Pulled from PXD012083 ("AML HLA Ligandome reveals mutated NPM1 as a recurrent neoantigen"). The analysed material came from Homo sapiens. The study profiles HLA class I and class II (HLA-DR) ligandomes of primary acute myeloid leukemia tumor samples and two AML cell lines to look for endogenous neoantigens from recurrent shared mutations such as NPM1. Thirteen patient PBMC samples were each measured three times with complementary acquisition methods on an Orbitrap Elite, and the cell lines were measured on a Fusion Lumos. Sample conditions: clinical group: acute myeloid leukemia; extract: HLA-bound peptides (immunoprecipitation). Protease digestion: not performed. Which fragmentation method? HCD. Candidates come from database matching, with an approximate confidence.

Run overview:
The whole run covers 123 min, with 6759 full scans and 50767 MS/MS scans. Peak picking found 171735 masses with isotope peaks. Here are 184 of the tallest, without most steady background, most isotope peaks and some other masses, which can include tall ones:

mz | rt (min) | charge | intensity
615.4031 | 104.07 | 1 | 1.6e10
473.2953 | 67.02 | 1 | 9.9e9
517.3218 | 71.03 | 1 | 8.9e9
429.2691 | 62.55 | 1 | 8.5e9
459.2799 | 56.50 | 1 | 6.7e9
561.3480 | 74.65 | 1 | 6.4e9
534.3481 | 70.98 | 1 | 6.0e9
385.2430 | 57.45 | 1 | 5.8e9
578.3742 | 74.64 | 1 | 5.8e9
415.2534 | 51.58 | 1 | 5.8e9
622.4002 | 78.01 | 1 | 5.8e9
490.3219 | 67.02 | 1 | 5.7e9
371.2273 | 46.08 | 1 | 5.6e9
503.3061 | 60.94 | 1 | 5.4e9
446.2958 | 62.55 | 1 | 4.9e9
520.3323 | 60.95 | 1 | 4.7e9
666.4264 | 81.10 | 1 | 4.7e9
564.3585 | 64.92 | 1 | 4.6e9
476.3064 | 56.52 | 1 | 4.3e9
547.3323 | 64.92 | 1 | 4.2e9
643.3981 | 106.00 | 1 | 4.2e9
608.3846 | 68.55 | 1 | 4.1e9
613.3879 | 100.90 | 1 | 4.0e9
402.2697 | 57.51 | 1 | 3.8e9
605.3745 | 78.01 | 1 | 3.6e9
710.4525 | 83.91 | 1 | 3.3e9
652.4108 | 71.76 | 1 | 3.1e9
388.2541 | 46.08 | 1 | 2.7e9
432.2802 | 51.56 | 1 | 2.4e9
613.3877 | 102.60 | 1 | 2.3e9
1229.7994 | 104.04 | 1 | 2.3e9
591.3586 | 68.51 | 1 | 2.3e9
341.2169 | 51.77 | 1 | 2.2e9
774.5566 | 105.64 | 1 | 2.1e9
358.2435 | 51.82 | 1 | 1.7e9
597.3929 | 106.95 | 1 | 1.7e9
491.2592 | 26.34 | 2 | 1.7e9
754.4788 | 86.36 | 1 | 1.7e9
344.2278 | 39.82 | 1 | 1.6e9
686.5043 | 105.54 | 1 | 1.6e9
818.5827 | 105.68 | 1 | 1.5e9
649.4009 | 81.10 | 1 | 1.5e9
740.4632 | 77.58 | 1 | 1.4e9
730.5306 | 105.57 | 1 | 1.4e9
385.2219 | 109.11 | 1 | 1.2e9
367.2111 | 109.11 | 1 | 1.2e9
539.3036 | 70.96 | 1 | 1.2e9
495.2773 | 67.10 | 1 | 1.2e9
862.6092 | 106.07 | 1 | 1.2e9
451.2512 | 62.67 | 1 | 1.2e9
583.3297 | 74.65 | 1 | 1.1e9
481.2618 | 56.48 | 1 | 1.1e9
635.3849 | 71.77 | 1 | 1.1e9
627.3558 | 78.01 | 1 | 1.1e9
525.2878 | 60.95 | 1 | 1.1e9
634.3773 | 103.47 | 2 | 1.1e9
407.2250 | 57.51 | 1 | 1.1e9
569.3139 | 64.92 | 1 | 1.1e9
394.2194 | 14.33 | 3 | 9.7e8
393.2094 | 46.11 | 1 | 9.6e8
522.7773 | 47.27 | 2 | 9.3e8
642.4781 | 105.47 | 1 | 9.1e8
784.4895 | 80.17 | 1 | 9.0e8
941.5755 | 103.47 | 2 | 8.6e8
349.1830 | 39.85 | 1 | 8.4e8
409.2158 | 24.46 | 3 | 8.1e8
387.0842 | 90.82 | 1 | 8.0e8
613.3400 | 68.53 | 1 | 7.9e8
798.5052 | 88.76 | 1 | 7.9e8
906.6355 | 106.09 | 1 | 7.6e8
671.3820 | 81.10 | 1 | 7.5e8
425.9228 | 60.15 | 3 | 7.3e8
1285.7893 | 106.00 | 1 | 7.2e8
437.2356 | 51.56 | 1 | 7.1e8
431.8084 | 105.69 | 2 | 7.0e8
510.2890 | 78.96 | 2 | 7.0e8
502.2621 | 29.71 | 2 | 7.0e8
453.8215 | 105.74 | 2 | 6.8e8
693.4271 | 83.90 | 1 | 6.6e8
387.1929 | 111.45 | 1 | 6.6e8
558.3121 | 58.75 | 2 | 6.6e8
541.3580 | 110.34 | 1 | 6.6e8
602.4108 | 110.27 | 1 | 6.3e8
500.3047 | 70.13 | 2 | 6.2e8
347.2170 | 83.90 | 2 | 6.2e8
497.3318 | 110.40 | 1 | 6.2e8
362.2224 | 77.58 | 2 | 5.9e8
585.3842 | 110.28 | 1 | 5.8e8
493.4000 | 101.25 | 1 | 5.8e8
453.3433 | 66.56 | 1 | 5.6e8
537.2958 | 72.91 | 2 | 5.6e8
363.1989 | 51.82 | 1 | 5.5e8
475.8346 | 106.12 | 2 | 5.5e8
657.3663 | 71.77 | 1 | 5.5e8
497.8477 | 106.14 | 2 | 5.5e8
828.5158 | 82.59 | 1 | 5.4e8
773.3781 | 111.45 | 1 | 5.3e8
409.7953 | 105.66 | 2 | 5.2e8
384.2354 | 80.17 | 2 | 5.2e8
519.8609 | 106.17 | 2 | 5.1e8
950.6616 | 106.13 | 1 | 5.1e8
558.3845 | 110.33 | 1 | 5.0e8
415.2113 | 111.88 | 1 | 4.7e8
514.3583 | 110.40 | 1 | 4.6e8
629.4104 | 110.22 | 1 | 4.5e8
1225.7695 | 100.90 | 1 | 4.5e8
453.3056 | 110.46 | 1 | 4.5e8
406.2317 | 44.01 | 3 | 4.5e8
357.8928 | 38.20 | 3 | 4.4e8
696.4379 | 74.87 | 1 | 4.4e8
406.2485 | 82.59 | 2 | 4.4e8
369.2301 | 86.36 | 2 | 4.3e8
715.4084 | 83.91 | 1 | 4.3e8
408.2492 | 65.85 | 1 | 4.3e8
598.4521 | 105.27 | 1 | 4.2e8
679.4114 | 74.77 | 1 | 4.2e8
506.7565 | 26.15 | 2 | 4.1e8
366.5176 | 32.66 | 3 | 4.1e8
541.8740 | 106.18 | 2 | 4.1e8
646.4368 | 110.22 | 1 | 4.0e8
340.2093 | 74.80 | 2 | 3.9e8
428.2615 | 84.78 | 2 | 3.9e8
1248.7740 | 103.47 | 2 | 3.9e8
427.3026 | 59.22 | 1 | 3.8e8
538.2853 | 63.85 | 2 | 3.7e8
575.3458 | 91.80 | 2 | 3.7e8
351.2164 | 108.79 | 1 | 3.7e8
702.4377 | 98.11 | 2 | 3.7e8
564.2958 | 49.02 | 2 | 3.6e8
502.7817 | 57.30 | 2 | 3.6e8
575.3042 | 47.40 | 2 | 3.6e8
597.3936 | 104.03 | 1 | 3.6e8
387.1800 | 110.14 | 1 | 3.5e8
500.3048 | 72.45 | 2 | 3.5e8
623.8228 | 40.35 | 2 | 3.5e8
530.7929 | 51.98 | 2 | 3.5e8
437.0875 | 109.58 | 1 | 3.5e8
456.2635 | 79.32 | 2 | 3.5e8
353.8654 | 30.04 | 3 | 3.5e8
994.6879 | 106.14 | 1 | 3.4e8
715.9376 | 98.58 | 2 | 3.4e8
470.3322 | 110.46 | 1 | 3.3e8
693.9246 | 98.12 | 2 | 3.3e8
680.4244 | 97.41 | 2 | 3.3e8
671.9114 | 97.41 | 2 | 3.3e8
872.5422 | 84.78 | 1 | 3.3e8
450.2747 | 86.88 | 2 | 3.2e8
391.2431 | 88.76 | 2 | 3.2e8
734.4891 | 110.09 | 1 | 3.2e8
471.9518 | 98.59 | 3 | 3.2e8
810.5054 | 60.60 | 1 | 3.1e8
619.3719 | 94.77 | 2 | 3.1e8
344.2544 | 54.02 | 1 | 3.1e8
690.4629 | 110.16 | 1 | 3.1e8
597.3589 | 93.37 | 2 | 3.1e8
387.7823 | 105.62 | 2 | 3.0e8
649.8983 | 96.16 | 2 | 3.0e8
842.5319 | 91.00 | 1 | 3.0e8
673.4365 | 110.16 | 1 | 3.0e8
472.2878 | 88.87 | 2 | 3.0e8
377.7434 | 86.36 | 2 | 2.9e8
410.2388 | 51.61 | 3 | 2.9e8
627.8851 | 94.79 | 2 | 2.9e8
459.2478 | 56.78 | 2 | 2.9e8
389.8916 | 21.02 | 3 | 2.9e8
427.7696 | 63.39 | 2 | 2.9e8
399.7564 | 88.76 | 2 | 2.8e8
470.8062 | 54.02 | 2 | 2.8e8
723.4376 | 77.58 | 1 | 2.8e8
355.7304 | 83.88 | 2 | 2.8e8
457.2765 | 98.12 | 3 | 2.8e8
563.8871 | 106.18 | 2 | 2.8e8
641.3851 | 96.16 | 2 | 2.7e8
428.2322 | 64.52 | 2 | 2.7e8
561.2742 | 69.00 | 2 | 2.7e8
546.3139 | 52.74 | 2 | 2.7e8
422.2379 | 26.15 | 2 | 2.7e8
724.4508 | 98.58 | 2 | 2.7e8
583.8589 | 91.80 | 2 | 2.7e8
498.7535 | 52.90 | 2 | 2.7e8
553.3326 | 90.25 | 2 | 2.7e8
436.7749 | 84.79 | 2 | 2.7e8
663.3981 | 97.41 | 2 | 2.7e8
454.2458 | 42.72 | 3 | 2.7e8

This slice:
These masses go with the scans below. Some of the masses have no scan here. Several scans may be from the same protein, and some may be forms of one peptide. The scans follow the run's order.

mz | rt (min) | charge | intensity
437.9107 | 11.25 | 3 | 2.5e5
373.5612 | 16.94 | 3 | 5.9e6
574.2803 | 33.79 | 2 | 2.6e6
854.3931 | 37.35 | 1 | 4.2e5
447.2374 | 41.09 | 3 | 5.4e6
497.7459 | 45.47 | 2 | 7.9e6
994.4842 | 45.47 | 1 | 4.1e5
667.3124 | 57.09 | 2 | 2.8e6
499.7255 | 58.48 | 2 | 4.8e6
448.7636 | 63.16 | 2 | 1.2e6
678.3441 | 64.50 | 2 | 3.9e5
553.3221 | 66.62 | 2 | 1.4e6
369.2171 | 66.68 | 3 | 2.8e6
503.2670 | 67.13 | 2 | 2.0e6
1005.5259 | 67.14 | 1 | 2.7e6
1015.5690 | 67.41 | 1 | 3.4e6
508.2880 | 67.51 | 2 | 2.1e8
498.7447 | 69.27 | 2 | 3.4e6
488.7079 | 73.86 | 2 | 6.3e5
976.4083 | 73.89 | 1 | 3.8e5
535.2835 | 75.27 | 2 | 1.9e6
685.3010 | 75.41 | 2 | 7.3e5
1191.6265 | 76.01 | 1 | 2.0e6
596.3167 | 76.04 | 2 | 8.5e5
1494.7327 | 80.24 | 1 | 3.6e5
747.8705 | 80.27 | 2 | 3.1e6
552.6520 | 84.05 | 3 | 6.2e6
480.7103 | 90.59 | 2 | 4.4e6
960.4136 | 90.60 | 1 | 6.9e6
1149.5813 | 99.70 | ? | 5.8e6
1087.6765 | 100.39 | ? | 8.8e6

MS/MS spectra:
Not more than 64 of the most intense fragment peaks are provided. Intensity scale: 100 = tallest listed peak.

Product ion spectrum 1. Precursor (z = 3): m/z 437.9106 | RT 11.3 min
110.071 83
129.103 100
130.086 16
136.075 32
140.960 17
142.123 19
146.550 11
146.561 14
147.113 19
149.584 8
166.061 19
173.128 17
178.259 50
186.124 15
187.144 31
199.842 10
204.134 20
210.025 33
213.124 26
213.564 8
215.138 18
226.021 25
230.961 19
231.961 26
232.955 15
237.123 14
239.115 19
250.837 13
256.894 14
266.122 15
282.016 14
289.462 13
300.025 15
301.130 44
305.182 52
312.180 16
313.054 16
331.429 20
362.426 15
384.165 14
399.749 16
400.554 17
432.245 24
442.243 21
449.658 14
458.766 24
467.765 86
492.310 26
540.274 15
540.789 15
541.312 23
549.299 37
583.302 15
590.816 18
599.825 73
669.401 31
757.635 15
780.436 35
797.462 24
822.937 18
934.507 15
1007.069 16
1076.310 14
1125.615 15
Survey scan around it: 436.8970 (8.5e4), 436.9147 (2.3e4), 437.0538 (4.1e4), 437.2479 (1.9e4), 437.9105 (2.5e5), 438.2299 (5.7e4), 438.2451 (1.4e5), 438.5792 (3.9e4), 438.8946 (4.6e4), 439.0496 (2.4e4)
Peaks accounted for:
mz,ion
129.103,y1-H2O
467.765,y8++
110.071,imm. H
599.825,y10++
305.182,y3
301.130,YH internal
549.299,y9++
780.436,y7-NH3
136.075,imm. Y
669.401,y6
187.144,a2
458.766,y8-H2O++
797.462,y7
541.312,y5
442.243,y4
204.134,y2
239.115,HT internal
147.113,y1
215.138,b2
590.816,y10-H2O++
312.180,y8+++
130.086,y1-NH3
540.789,y9-NH3++
934.507,y8
583.302,b10++
186.124,y2-H2O
Putative peptide: LTYHQKVHTGK
Probability correct: 0.99
Alternative assignments: nothing close

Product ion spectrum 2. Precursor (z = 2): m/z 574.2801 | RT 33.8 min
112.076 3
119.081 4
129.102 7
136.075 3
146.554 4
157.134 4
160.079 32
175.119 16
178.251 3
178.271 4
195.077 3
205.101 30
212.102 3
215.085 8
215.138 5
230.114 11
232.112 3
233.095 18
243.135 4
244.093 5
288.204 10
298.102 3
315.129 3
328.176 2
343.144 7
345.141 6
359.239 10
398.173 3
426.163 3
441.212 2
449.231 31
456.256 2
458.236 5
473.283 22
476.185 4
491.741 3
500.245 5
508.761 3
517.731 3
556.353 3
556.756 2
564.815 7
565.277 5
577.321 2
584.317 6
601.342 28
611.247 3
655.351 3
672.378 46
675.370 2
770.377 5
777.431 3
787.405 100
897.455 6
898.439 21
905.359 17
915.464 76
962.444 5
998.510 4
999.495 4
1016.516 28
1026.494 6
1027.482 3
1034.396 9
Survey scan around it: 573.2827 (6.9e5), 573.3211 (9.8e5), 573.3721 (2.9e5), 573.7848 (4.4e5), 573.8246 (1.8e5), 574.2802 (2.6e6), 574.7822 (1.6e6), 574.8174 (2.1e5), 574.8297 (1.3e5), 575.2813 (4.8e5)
Peaks accounted for:
mz,ion
787.405,y7
915.464,y8
672.378,y6
449.231,y8-H2O++
205.101,a2
601.342,y5
1016.516,y9
473.283,y4
898.439,y8-NH3
233.095,b2
175.119,y1
230.114,TQ internal
288.204,y2
359.239,y3
215.085,b2-H2O
343.144,b3-H2O
345.141,TQD internal
584.317,y5-NH3
897.455,y8-H2O
565.277,parent-H2O++
770.377,y7-NH3
244.093,QD internal
500.245,y9-NH3++
458.236,y8++
998.510,y9-H2O
999.495,y9-NH3
476.185,b4
212.102,TQ-H2O internal
655.351,y6-NH3
508.761,y9++
315.129,QDA internal
456.256,y4-NH3
328.176,y6-NH3++
Putative peptide: MTQDAQNALR
Probability correct: 0.99
Alternative assignments: nothing close

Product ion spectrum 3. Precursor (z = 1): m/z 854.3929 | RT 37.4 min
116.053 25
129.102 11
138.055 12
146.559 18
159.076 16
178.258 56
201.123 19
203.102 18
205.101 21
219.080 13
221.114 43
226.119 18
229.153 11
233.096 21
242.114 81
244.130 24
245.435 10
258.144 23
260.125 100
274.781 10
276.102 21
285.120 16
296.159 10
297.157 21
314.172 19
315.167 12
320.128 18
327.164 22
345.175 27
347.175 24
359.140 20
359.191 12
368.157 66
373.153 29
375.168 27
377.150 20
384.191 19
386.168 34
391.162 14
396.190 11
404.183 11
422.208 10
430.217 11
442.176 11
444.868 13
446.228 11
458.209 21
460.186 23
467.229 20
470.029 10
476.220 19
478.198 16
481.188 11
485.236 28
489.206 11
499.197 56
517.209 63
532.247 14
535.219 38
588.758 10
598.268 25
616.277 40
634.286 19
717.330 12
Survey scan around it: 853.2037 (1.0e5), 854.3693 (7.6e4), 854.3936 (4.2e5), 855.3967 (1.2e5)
Peaks accounted for:
mz,ion
260.125,b3
517.209,b6-H2O
221.114,y2
616.277,b7-H2O
535.219,b6
373.153,b4-H2O
375.168,MSGV internal
345.175,SGVT internal
244.130,SGV internal
258.144,GVT internal
460.186,b5-H2O
276.102,MSG internal
377.150,TMSG internal
634.286,b7
226.119,SGV-H2O internal
320.128,TMS internal
203.102,y2-H2O
159.076,b2
478.198,b5
391.162,b4
717.330,b8-H2O
359.191,y4-H2O
446.228,y5-H2O
Putative peptide: SATMSGVTT
Probability correct: 0.95
Alternative assignments: nothing close

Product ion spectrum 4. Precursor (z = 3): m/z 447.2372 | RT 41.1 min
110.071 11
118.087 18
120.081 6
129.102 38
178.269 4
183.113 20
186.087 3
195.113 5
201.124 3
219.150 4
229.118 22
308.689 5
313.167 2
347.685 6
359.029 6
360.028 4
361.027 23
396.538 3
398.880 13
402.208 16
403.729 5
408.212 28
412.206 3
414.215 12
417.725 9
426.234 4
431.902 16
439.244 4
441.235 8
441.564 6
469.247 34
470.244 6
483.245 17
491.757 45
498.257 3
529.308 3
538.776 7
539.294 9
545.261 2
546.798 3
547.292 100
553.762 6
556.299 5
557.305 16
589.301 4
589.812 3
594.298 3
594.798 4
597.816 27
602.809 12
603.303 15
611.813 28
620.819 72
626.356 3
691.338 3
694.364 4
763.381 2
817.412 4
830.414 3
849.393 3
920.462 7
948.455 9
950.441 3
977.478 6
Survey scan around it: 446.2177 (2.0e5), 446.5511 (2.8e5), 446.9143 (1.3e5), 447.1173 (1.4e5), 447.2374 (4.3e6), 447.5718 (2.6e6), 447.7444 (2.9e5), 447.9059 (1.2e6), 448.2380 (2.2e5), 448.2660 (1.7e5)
Peaks accounted for:
mz,ion
547.292,b9++
620.819,y10++
611.813,b10++
229.118,y2-H2O
118.087,y1
483.245,b8++
603.303,b10-NH3++
414.215,y10+++
602.809,b10-H2O++
417.725,b7++
948.455,b8-NH3
441.235,parent-H2O+++
538.776,b9-NH3++
120.081,imm. F
441.564,parent-NH3+++
308.689,b5++
219.150,a2
817.412,b7-NH3
Putative peptide: VFRGRMSMKEV
Probability correct: 0.99
Alternative assignments: nothing close

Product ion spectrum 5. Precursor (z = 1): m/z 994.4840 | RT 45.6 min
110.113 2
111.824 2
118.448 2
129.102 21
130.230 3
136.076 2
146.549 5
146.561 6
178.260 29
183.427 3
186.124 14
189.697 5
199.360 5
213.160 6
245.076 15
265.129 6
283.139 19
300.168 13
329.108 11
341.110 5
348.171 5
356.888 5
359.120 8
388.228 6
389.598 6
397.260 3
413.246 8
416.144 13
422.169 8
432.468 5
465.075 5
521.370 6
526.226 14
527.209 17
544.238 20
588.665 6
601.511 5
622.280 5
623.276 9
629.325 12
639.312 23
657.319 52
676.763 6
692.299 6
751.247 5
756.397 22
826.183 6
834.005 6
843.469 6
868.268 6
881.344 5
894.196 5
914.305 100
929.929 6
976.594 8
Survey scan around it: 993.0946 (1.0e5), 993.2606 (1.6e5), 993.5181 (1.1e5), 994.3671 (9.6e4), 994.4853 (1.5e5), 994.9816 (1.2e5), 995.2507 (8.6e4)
Peaks accounted for:
mz,ion
657.319,b6
639.312,b6-H2O
756.397,b7
544.238,b5
527.209,b5-NH3
245.076,b2
526.226,b5-H2O
416.144,b4
300.168,NGK internal
629.325,a6
359.120,b3
136.076,imm. Y
Putative peptide: DENGKIVGY
Probability correct: 0.99
Alternative assignments: nothing close

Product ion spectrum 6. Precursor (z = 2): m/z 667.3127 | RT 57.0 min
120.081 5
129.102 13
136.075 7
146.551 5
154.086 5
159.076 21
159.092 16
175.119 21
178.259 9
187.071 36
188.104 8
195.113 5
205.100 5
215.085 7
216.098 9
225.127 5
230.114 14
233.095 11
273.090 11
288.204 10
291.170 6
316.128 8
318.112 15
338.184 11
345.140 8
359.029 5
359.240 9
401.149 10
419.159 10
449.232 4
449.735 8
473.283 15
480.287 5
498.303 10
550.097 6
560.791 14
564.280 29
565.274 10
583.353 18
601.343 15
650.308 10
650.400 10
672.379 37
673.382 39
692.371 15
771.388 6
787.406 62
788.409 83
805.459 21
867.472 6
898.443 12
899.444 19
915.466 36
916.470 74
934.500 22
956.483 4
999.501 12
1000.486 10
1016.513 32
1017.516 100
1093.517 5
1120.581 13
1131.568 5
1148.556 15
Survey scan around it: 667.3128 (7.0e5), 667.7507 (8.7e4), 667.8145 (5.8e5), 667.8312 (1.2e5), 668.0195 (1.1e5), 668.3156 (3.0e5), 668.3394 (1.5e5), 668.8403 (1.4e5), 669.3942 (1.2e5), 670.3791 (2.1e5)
Against scan 2, the neutral mass is about 186.07 Da heavier. Shared peaks include that scan's y2, y3, y4, y5, y6, y7, y8 and y9. Moved by the same mass: that scan's b2 to 419.159 (b4 here).
Peaks accounted for:
mz,ion
787.406,y7
672.379,y6
915.466,y8
187.071,b2
1016.513,y9
175.119,y1
159.076,a2
318.112,b3
601.343,y5
473.283,y4
898.443,y8-NH3
419.159,b4
401.149,b4-H2O
288.204,y2
565.274,y10-H2O++
359.240,y3
345.140,TQD internal
449.232,y8-H2O++
Putative peptide: DAMTQDAQNALR
Probability correct: 0.99
Alternative assignments: nothing close

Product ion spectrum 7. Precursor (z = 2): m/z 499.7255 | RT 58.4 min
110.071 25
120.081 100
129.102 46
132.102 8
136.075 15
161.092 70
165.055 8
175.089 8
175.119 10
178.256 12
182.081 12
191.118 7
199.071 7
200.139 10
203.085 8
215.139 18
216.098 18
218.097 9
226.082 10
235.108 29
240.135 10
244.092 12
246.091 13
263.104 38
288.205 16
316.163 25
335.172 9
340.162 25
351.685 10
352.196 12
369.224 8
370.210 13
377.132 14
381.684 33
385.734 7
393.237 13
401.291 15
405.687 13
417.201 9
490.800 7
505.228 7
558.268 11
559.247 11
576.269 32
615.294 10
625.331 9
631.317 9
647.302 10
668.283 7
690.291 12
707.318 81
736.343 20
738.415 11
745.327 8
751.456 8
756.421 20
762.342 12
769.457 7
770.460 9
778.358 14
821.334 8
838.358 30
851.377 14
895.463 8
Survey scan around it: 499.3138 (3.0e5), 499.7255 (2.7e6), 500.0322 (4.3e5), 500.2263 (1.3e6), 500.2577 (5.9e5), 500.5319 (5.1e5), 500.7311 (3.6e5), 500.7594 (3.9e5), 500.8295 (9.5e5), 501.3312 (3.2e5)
Peaks accounted for:
mz,ion
120.081,imm. F
707.318,b6
161.092,y2
263.104,b2
576.269,b5
838.358,b7
235.108,a2
736.343,y7
851.377,y8
377.132,NMM internal
246.091,NM internal
690.291,b6-NH3
558.268,b5-H2O
559.247,b5-NH3
200.139,AK internal
218.097,NM-CO internal
203.085,MA internal
821.334,b7-NH3
175.089,MA-CO internal
505.228,KNMM internal
Putative peptide: FDAKNMMAA
Probability correct: 0.99
Alternative assignments: nothing close

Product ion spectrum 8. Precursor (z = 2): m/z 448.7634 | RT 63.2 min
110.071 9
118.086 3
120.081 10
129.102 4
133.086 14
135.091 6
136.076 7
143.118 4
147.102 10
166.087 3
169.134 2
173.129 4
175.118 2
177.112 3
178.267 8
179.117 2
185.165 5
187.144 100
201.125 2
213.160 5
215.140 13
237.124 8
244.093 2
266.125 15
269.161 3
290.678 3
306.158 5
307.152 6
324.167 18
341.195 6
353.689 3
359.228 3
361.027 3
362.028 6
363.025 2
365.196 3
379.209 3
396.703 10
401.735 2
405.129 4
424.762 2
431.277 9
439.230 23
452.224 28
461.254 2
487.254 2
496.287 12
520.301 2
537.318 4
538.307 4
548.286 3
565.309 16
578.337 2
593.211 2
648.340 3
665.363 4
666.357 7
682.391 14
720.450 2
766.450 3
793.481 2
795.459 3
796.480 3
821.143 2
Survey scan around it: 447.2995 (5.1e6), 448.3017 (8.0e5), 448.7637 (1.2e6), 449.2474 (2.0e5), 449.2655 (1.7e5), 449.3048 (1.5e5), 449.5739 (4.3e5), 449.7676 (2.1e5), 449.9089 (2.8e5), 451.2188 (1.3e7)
Peaks accounted for:
mz,ion
187.144,a2
452.224,SVHQ internal
324.167,SVH internal
682.391,y6
215.140,b2
496.287,y4
110.071,imm. H
666.357,b6
213.160,y2-H2O
306.158,SVH-H2O internal
665.363,y6-NH3
538.307,b5
379.209,HQL internal
118.086,y1
648.340,b6-H2O
795.459,y7
359.228,y3
578.337,y5-NH3
Putative peptide: TLSVHQLV
Probability correct: 0.90
Alternative assignments: nothing close

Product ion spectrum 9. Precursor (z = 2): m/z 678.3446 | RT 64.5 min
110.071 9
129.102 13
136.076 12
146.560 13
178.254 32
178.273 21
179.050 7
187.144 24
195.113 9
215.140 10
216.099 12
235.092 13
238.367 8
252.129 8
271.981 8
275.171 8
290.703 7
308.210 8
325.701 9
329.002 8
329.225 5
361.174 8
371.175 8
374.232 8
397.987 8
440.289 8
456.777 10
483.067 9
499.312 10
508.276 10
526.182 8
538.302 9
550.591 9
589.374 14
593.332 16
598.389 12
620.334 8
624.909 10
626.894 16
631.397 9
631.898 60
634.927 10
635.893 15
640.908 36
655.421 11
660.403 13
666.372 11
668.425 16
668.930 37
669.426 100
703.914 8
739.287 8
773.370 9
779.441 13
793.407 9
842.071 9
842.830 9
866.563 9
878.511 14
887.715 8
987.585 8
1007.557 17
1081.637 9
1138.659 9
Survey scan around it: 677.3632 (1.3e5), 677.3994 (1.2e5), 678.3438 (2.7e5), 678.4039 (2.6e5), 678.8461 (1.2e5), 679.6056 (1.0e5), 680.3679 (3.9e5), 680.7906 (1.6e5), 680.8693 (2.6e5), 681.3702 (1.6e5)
Peaks accounted for:
mz,ion
187.144,a2
1007.557,b9
878.511,b8
779.441,b7
235.092,y2
215.140,b2
538.302,b5
110.071,imm. H
Putative peptide: TLSVHQLVENTD
Probability correct: 0.90
Alternative assignments: nothing close

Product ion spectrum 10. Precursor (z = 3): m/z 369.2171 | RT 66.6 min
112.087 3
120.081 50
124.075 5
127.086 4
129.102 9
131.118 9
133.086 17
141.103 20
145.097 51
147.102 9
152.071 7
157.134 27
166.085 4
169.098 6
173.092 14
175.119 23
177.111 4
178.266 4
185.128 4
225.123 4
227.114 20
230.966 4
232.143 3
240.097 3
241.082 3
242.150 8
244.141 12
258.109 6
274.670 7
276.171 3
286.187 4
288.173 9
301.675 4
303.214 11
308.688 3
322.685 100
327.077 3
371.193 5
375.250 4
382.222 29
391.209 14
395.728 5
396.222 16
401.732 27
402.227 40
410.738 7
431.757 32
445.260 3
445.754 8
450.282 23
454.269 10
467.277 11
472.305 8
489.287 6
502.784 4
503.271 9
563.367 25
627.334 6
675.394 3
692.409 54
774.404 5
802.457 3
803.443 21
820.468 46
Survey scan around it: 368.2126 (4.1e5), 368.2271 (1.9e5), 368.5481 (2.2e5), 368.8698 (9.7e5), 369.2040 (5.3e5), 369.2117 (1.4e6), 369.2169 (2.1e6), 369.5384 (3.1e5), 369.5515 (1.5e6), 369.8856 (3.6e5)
Peaks accounted for:
mz,ion
692.409,y5
145.097,a2
120.081,imm. F
820.468,y6
402.227,y6-NH3++
157.134,AI-CO internal
401.732,y6-H2O++
563.367,y4
450.282,y3
175.119,y1
396.222,b4-H2O
173.092,b2
467.277,y7++
303.214,y2
242.150,IQ internal
410.738,y6++
258.109,QE internal
371.193,IQE internal
185.128,AI internal
286.187,y2-NH3
276.171,FK internal
240.097,QE-H2O internal
112.087,imm. R-NH3
802.457,y6-H2O
Putative peptide: TAIQELFKR
Probability correct: 0.99
Alternative assignments: nothing close

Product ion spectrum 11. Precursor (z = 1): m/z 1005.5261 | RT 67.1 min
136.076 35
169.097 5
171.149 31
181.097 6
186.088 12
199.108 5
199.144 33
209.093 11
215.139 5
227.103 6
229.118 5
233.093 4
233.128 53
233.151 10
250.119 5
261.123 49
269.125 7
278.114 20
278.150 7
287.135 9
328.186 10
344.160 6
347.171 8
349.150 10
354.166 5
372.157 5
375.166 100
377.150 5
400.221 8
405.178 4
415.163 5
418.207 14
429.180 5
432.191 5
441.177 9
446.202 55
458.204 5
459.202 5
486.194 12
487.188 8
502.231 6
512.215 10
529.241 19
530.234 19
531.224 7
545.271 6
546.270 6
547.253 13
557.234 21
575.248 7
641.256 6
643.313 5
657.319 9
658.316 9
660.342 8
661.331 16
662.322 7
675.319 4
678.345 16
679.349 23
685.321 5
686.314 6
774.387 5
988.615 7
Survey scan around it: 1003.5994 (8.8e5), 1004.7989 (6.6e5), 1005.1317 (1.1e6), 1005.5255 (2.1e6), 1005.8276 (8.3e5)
Peaks accounted for:
mz,ion
375.166,PYN internal
446.202,PYNA internal
136.076,imm. Y
199.144,b2
171.149,a2
678.345,y6
661.331,y6-NH3
547.253,PYNAT internal
328.186,b3
233.151,y2
349.150,YNA internal
287.135,NAT internal
400.221,y4-H2O
660.342,y6-H2O
269.125,NAT-H2O internal
215.139,y2-H2O
685.321,b6-NH3
Putative peptide: VVEPYNATL
Probability correct: 0.90
Alternative assignments: nothing close

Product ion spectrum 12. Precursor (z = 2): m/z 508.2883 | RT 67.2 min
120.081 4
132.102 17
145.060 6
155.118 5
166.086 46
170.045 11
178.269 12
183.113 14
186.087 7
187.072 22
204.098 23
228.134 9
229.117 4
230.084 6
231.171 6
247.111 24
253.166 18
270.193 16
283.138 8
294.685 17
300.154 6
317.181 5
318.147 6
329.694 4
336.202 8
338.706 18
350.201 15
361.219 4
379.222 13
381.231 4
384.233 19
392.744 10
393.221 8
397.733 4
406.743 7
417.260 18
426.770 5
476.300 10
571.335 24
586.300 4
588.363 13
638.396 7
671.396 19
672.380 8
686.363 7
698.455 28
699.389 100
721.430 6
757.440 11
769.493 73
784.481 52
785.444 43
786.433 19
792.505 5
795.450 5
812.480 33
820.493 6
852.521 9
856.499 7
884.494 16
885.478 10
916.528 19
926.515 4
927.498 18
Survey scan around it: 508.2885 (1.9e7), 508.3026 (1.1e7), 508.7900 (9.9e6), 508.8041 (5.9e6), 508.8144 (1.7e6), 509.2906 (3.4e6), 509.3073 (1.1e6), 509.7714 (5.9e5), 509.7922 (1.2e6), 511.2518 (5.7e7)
Peaks accounted for:
mz,ion
699.389,b6
784.481,a7
812.480,b7
571.335,b5
204.098,y2
187.072,y2-NH3
671.396,a6
417.260,b3
253.166,b2-NH3
270.193,b2
350.201,b6++
283.138,PGQ internal
406.743,b7++
186.087,y2-H2O
300.154,y3-NH3
795.450,b7-NH3
317.181,y3
397.733,b7-H2O++
926.515,b8
120.081,imm. F
Putative peptide: LRFPGQLNA
Probability correct: 0.99
Alternative assignments: nothing close

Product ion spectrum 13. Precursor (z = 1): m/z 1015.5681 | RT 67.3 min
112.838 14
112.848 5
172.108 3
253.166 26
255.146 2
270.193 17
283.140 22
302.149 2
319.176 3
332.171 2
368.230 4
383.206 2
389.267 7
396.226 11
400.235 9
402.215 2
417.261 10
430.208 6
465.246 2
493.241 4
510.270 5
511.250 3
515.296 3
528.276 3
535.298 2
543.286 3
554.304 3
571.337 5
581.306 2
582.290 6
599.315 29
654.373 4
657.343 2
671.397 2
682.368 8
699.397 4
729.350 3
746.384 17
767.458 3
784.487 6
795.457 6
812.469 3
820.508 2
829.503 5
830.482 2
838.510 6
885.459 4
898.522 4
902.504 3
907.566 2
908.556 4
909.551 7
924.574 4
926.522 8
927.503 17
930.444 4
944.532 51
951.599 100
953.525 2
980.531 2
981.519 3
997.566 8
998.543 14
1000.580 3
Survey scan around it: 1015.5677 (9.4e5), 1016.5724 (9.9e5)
The same neutral mass as scan 12, in a different charge state and at about the same time. Recurring here: that scan's b2, b3, b5, b6 and b8.
Peaks accounted for:
mz,ion
599.315,y6
283.140,PGQ internal
746.384,y7
270.193,b2
998.543,parent-NH3
396.226,PGQL internal
417.261,b3
926.522,b8
682.368,b6-NH3
997.566,parent-H2O
389.267,a3
582.290,y6-NH3
430.208,FPGQ internal
795.457,b7-NH3
510.270,PGQLN internal
571.337,b5
885.459,y8-NH3
699.397,b6
898.522,a8
554.304,b5-NH3
302.149,FPG internal
671.397,a6
Putative peptide: LRFPGQLNA
Probability correct: 0.99
Alternative assignments: nothing close

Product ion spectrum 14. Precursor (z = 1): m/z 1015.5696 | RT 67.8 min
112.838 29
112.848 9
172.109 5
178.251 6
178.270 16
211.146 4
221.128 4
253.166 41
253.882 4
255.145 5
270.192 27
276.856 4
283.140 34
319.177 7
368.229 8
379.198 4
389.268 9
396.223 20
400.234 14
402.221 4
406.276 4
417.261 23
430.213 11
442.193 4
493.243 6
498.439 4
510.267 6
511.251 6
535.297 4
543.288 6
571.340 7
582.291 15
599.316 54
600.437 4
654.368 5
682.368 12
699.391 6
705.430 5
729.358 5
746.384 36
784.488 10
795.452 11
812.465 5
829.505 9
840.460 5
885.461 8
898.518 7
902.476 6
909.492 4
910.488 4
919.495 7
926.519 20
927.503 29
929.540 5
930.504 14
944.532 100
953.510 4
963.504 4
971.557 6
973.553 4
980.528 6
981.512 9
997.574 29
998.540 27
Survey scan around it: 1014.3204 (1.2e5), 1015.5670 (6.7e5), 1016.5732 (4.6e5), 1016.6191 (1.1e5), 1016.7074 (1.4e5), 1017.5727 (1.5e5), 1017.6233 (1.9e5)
Same neutral mass as scan 12, in a different charge state. Shared peaks include scan 12's b2, b3, b5, b6, b7 and b8.
Peaks accounted for:
mz,ion
599.316,y6
746.384,y7
283.140,PGQ internal
997.574,parent-H2O
270.192,b2
998.540,parent-NH3
417.261,b3
396.223,PGQL internal
926.519,b8
582.291,y6-NH3
682.368,b6-NH3
795.452,b7-NH3
784.488,a7
389.268,a3
885.461,y8-NH3
571.340,b5
699.391,b6
510.267,PGQLN internal
902.476,y8
729.358,y7-NH3
812.465,b7
910.488,b8-NH3 isotope
909.492,b8-NH3
Putative peptide: LRFPGQLNA
Probability correct: 0.99
Alternative assignments: nothing close

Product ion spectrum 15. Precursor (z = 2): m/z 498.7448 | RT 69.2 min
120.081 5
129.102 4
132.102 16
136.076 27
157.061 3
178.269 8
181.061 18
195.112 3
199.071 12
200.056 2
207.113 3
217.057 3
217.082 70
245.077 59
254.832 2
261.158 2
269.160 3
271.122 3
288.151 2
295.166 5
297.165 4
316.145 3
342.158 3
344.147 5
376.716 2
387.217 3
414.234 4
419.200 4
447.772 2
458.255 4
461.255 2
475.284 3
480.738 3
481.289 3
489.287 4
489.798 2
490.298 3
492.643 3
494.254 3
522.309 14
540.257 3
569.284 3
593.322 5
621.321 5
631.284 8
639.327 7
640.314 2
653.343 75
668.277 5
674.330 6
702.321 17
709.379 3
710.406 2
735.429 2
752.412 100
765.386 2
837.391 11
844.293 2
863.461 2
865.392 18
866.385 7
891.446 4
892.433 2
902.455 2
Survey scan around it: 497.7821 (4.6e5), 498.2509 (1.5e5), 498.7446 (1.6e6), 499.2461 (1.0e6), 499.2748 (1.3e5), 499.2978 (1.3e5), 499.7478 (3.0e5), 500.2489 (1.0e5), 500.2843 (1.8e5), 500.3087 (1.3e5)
Peaks accounted for:
mz,ion
752.412,y6
653.343,y5
217.082,a2
245.077,b2
136.076,imm. Y
865.392,b7
702.321,b6
132.102,y1
522.309,y4
837.391,a7
631.284,b5
674.330,a6
344.147,b3
295.166,y2
458.255,VMRA internal
316.145,b5++
387.217,VMR internal
376.716,y6++
863.461,y7-H2O
288.151,MR internal
Putative peptide: DEVMRAYL
Probability correct: 0.99
Alternative assignments: nothing close

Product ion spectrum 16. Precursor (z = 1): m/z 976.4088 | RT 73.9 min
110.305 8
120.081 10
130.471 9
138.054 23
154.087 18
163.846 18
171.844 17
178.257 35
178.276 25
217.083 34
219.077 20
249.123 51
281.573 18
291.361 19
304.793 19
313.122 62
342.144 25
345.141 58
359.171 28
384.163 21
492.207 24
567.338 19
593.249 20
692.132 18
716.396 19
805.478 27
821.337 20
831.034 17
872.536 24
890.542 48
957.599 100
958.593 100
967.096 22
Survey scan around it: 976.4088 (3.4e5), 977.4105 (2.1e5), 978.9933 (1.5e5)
Peaks accounted for:
mz,ion
313.122,y2
345.141,b3
249.123,y2-CH4SO
217.083,b2
492.207,b4
384.163,y3
593.249,b5
120.081,imm. F
Putative peptide: SEQFTAM(+15.99)F
Probability correct: 0.99
Alternative assignments: nothing close

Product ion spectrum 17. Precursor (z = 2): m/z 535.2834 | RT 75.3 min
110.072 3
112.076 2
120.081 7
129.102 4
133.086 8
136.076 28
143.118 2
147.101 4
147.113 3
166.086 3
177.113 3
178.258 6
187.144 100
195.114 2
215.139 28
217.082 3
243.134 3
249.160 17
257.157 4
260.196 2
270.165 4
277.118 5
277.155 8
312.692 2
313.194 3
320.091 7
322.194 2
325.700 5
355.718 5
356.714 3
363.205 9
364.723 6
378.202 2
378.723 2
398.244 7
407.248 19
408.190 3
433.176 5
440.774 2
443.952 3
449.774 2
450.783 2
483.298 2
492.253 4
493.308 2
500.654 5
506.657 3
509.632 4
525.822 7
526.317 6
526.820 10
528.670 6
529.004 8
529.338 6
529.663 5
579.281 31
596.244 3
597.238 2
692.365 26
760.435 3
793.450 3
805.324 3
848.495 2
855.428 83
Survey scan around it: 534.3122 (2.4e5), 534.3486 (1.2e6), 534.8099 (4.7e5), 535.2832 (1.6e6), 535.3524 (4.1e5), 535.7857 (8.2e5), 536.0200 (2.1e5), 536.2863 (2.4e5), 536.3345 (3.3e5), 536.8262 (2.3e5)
Peaks accounted for:
mz,ion
187.144,a2
855.428,y7
579.281,y5
136.076,imm. Y
215.139,b2
692.365,y6
249.160,LY-CO internal
363.205,y3
277.155,LY internal
320.091,SEC internal
433.176,ISEC internal
129.102,y1-H2O
492.253,y4
147.113,y1
217.082,SE internal
378.202,b3
260.196,y2
Putative peptide: TLYISECLK
Probability correct: 0.99
Alternative assignments: nothing close

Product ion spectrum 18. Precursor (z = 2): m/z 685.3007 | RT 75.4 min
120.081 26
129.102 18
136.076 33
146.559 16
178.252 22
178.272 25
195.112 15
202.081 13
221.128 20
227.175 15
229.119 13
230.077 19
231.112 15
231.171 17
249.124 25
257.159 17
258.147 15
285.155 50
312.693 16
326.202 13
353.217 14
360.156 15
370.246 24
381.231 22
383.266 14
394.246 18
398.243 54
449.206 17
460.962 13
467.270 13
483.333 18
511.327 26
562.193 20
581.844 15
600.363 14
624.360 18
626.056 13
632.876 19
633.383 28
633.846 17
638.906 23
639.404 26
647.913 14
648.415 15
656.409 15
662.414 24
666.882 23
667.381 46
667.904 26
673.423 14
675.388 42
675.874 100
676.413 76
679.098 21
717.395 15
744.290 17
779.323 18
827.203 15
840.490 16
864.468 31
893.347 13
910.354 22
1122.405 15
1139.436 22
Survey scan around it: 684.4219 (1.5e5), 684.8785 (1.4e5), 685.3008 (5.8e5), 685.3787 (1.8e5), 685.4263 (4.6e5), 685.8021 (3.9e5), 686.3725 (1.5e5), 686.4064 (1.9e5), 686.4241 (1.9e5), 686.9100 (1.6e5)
Peaks accounted for:
mz,ion
120.081,imm. F
249.124,b2
910.354,b8
1139.436,b10
221.128,a2
779.323,b7
231.171,y2
449.206,b4
360.156,b3-H2O
231.112,b2-H2O
1122.405,b10-NH3
Putative peptide: FTEAESNMNDLV
Probability correct: 0.90
Alternative assignments: nothing close

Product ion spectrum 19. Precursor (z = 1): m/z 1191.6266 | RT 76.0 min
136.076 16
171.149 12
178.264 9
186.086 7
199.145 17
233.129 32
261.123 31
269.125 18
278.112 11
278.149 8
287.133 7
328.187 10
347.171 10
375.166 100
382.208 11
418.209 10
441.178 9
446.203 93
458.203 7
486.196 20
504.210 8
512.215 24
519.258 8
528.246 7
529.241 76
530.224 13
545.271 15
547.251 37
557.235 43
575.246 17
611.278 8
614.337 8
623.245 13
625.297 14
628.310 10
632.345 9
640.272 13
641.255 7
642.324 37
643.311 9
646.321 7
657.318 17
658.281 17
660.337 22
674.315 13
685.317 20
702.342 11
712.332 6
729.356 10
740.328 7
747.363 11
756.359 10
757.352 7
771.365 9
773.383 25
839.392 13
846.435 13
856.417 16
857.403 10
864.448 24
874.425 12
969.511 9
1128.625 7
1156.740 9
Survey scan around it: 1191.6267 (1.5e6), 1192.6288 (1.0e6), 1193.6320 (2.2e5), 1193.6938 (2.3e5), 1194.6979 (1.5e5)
Against scan 11, this peptide measures about 186.10 Da heavier. Recurring here: scan 11's b2 and b3. Shifted by that mass: that scan's y6 to 864.448 (y8 here).
Peaks accounted for:
mz,ion
773.383,b7
864.448,y8
685.317,b6-NH3
199.145,b2
136.076,imm. Y
856.417,b8-H2O
846.435,y8-H2O
171.149,a2
874.425,b8
702.342,b6
328.187,b3
857.403,b8-NH3
756.359,b7-NH3
969.511,b9-H2O
Putative peptide: VVEPYNATLSV
Probability correct: 0.99
Alternative assignments: nothing close

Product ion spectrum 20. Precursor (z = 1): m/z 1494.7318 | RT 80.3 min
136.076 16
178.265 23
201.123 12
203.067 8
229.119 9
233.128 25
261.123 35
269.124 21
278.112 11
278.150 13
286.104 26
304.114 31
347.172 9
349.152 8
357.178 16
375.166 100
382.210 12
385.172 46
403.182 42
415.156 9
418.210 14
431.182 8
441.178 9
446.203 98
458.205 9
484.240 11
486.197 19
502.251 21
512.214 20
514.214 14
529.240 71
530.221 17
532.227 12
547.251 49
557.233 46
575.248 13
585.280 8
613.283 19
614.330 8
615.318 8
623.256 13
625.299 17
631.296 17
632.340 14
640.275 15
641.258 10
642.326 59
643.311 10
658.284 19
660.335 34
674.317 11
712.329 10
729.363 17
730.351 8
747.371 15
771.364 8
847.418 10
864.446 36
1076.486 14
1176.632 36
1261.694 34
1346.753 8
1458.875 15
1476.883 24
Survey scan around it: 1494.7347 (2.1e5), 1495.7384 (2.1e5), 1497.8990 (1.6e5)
Compared with scan 19, this peptide measures about 303.11 Da heavier. Recurring here: that scan's y8. Moved by the same mass: that scan's b2 to 502.251 (b5 here), b3 to 631.296 (b6 here), b7 to 1076.486 (b10 here).
Peaks accounted for:
mz,ion
403.182,b4
864.446,y8
304.114,b3
502.251,b5
631.296,b6
136.076,imm. Y
1076.486,b10
847.418,y8-NH3
203.067,b2
Putative peptide: SDTVVEPYNATLSV
Probability correct: 0.90
Alternative assignments: nothing close

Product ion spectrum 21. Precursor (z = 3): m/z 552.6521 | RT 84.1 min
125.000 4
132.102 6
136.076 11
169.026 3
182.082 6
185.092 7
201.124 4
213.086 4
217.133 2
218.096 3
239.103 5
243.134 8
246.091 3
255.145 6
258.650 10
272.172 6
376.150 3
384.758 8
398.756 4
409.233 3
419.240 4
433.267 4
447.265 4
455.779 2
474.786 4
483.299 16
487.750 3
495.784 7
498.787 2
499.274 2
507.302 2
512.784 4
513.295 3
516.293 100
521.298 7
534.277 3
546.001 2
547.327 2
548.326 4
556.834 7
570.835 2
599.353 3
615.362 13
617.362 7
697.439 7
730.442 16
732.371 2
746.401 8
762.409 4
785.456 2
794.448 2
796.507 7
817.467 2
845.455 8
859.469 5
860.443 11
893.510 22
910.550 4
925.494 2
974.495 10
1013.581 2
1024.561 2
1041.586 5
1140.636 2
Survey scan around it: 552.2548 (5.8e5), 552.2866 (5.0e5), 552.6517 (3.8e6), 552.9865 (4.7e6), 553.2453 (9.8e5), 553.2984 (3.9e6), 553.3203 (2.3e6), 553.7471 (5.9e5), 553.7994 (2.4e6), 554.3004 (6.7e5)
Peaks accounted for:
mz,ion
516.293,y4
893.510,b8-NH3
615.362,y5
860.443,y7
258.650,y4++
746.401,y6
521.298,b9++
796.507,b7
697.439,b6
272.172,y2
255.145,y2-NH3
1041.586,b9
512.784,b9-NH3++
447.265,b8-NH3++
910.550,b8
201.124,a2
419.240,y3
398.756,b7++
246.091,NM internal
218.096,NM-CO internal
455.779,b8++
499.274,y4-NH3
570.835,b10++
1024.561,b9-NH3
Putative peptide: DLRKLAVNMVPFPR
Probability correct: 0.99
Alternative assignments: nothing close
Another precursor seems to contribute: DPYLRSLEL, 2+, precursor 553.30. Ions: y1 132.102, b2 213.086, b3 376.150, y5 617.362, y6 730.442, b6 732.371, b7 845.455, b8 974.495

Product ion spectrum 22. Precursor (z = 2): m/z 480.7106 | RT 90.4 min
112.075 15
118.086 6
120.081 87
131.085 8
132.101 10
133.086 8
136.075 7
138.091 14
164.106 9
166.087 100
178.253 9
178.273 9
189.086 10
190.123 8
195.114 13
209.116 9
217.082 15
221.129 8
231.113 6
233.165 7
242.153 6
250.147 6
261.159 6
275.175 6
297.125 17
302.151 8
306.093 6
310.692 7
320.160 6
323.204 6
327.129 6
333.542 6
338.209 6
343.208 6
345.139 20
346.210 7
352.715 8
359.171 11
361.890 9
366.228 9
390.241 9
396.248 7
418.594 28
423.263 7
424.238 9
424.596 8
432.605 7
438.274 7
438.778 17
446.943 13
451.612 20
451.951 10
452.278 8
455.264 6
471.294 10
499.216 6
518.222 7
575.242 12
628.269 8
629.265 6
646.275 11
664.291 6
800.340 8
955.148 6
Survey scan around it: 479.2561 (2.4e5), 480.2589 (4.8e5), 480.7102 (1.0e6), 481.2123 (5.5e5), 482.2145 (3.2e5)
Compared with scan 16, this peptide measures about 15.99 Da lighter. Shared peaks include that scan's b2 and b3. Moved by the same mass: that scan's y2 to 297.125.
Peaks accounted for:
mz,ion
166.087,y1
120.081,imm. F
345.139,b3
297.125,y2
217.082,b2
575.242,b5-H2O
646.275,b6-H2O
189.086,a2
302.151,FTA-H2O internal
320.160,FTA internal
327.129,b3-H2O
664.291,b6
Putative peptide: SEQFTAMF
Probability correct: 0.95
Alternative assignments: nothing close

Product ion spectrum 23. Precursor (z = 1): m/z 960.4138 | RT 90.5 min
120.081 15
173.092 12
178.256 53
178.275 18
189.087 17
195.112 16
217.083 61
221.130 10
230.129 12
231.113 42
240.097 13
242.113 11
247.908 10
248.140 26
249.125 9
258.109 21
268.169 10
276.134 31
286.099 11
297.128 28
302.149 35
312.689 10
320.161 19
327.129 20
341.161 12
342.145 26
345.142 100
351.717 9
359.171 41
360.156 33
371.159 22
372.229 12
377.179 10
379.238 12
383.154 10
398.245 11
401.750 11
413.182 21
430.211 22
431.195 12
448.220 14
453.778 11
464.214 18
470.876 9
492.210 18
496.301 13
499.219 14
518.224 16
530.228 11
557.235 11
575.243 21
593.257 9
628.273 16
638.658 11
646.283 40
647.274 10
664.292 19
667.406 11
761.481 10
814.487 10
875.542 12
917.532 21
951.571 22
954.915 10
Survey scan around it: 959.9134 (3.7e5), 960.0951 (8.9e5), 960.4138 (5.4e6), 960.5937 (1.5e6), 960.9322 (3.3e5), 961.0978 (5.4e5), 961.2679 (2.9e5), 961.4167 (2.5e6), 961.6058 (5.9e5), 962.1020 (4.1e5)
Same neutral mass as scan 22, in a different charge state and at about the same time. Recurring here: that scan's b2, b3, b6 and y2.
Peaks accounted for:
mz,ion
345.142,b3
217.083,b2
646.283,b6-H2O
302.149,FTA-H2O internal
297.128,y2
575.243,b5-H2O
320.161,FTA internal
664.292,b6
492.210,b4
464.214,a4
189.087,a2
120.081,imm. F
448.220,QFTA internal
647.274,b6-NH3
593.257,b5
Putative peptide: SEQFTAMF
Probability correct: 0.98
Alternative assignments: nothing close

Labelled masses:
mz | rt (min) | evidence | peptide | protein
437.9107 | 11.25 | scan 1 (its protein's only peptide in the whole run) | LTYHQKVHTGK | ZNF227 (rests on one peptide)
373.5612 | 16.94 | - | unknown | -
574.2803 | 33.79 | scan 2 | MTQDAQNALR | RFC5
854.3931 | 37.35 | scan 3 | SATMSGVTT | TUBB (or a close relative)
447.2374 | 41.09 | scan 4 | VFRGRMSMKEV | TUBB (or a close relative)
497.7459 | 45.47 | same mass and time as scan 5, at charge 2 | DENGKIVGY | NAA10
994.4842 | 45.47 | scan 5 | DENGKIVGY | NAA10
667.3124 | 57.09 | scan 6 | DAMTQDAQNALR | RFC5
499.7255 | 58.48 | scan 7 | FDAKNMMAA | TUBB (or a close relative)
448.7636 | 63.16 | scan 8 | TLSVHQLV | TUBB (or a close relative)
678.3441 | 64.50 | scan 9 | TLSVHQLVENTD | TUBB (or a close relative)
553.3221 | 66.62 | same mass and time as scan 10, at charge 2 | TAIQELFKR | TUBB (or a close relative)
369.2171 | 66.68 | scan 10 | TAIQELFKR | TUBB (or a close relative)
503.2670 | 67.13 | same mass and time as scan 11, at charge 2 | VVEPYNATL | TUBB (or a close relative)
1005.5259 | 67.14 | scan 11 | VVEPYNATL | TUBB (or a close relative)
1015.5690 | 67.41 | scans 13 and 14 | LRFPGQLNA | TUBB (or a close relative)
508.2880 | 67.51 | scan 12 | LRFPGQLNA | TUBB (or a close relative)
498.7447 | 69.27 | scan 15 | DEVMRAYL | ARPC3
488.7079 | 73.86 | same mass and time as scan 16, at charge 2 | SEQFTAM(+15.99)F | TUBB (or a close relative)
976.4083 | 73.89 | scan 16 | SEQFTAM(+15.99)F | TUBB (or a close relative)
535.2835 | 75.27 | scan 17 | TLYISECLK | ARPC3
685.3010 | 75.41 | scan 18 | FTEAESNMNDLV | TUBB (or a close relative)
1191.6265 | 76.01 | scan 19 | VVEPYNATLSV | TUBB (or a close relative)
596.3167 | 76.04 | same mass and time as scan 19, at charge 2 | VVEPYNATLSV | TUBB (or a close relative)
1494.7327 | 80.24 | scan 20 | SDTVVEPYNATLSV | TUBB (or a close relative)
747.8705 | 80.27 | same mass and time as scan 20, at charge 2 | SDTVVEPYNATLSV | TUBB (or a close relative)
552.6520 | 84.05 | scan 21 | DLRKLAVNMVPFPR | TUBB (or a close relative)
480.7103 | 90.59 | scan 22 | SEQFTAMF | TUBB (or a close relative)
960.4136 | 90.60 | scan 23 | SEQFTAMF | TUBB (or a close relative)
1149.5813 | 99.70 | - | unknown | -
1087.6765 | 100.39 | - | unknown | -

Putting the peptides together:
- Scans 2 and 6: 2 peptides of Replication factor C subunit 5 (RFC5, P40937). These scans cover residues 128-139 of its 340 residues.
- Scans 3, 4, 7, 8, 9, 10, 11, 12, 13, 14, 16, 18, 19, 20, 21, 22 and 23: 13 peptides of Tubulin beta chain (TUBB, P07437). These scans cover residues 176-197, 230-238, 240-262, 294-302, 316-326, 372-380, 382-389 and 408-419 of its 444 residues. Each could also come from a close relative.
- Scans 15 and 17: 2 peptides of Actin-related protein 2/3 complex subunit 3 (ARPC3, O15145). These scans cover residues 72-80 and 126-133 of its 178 residues.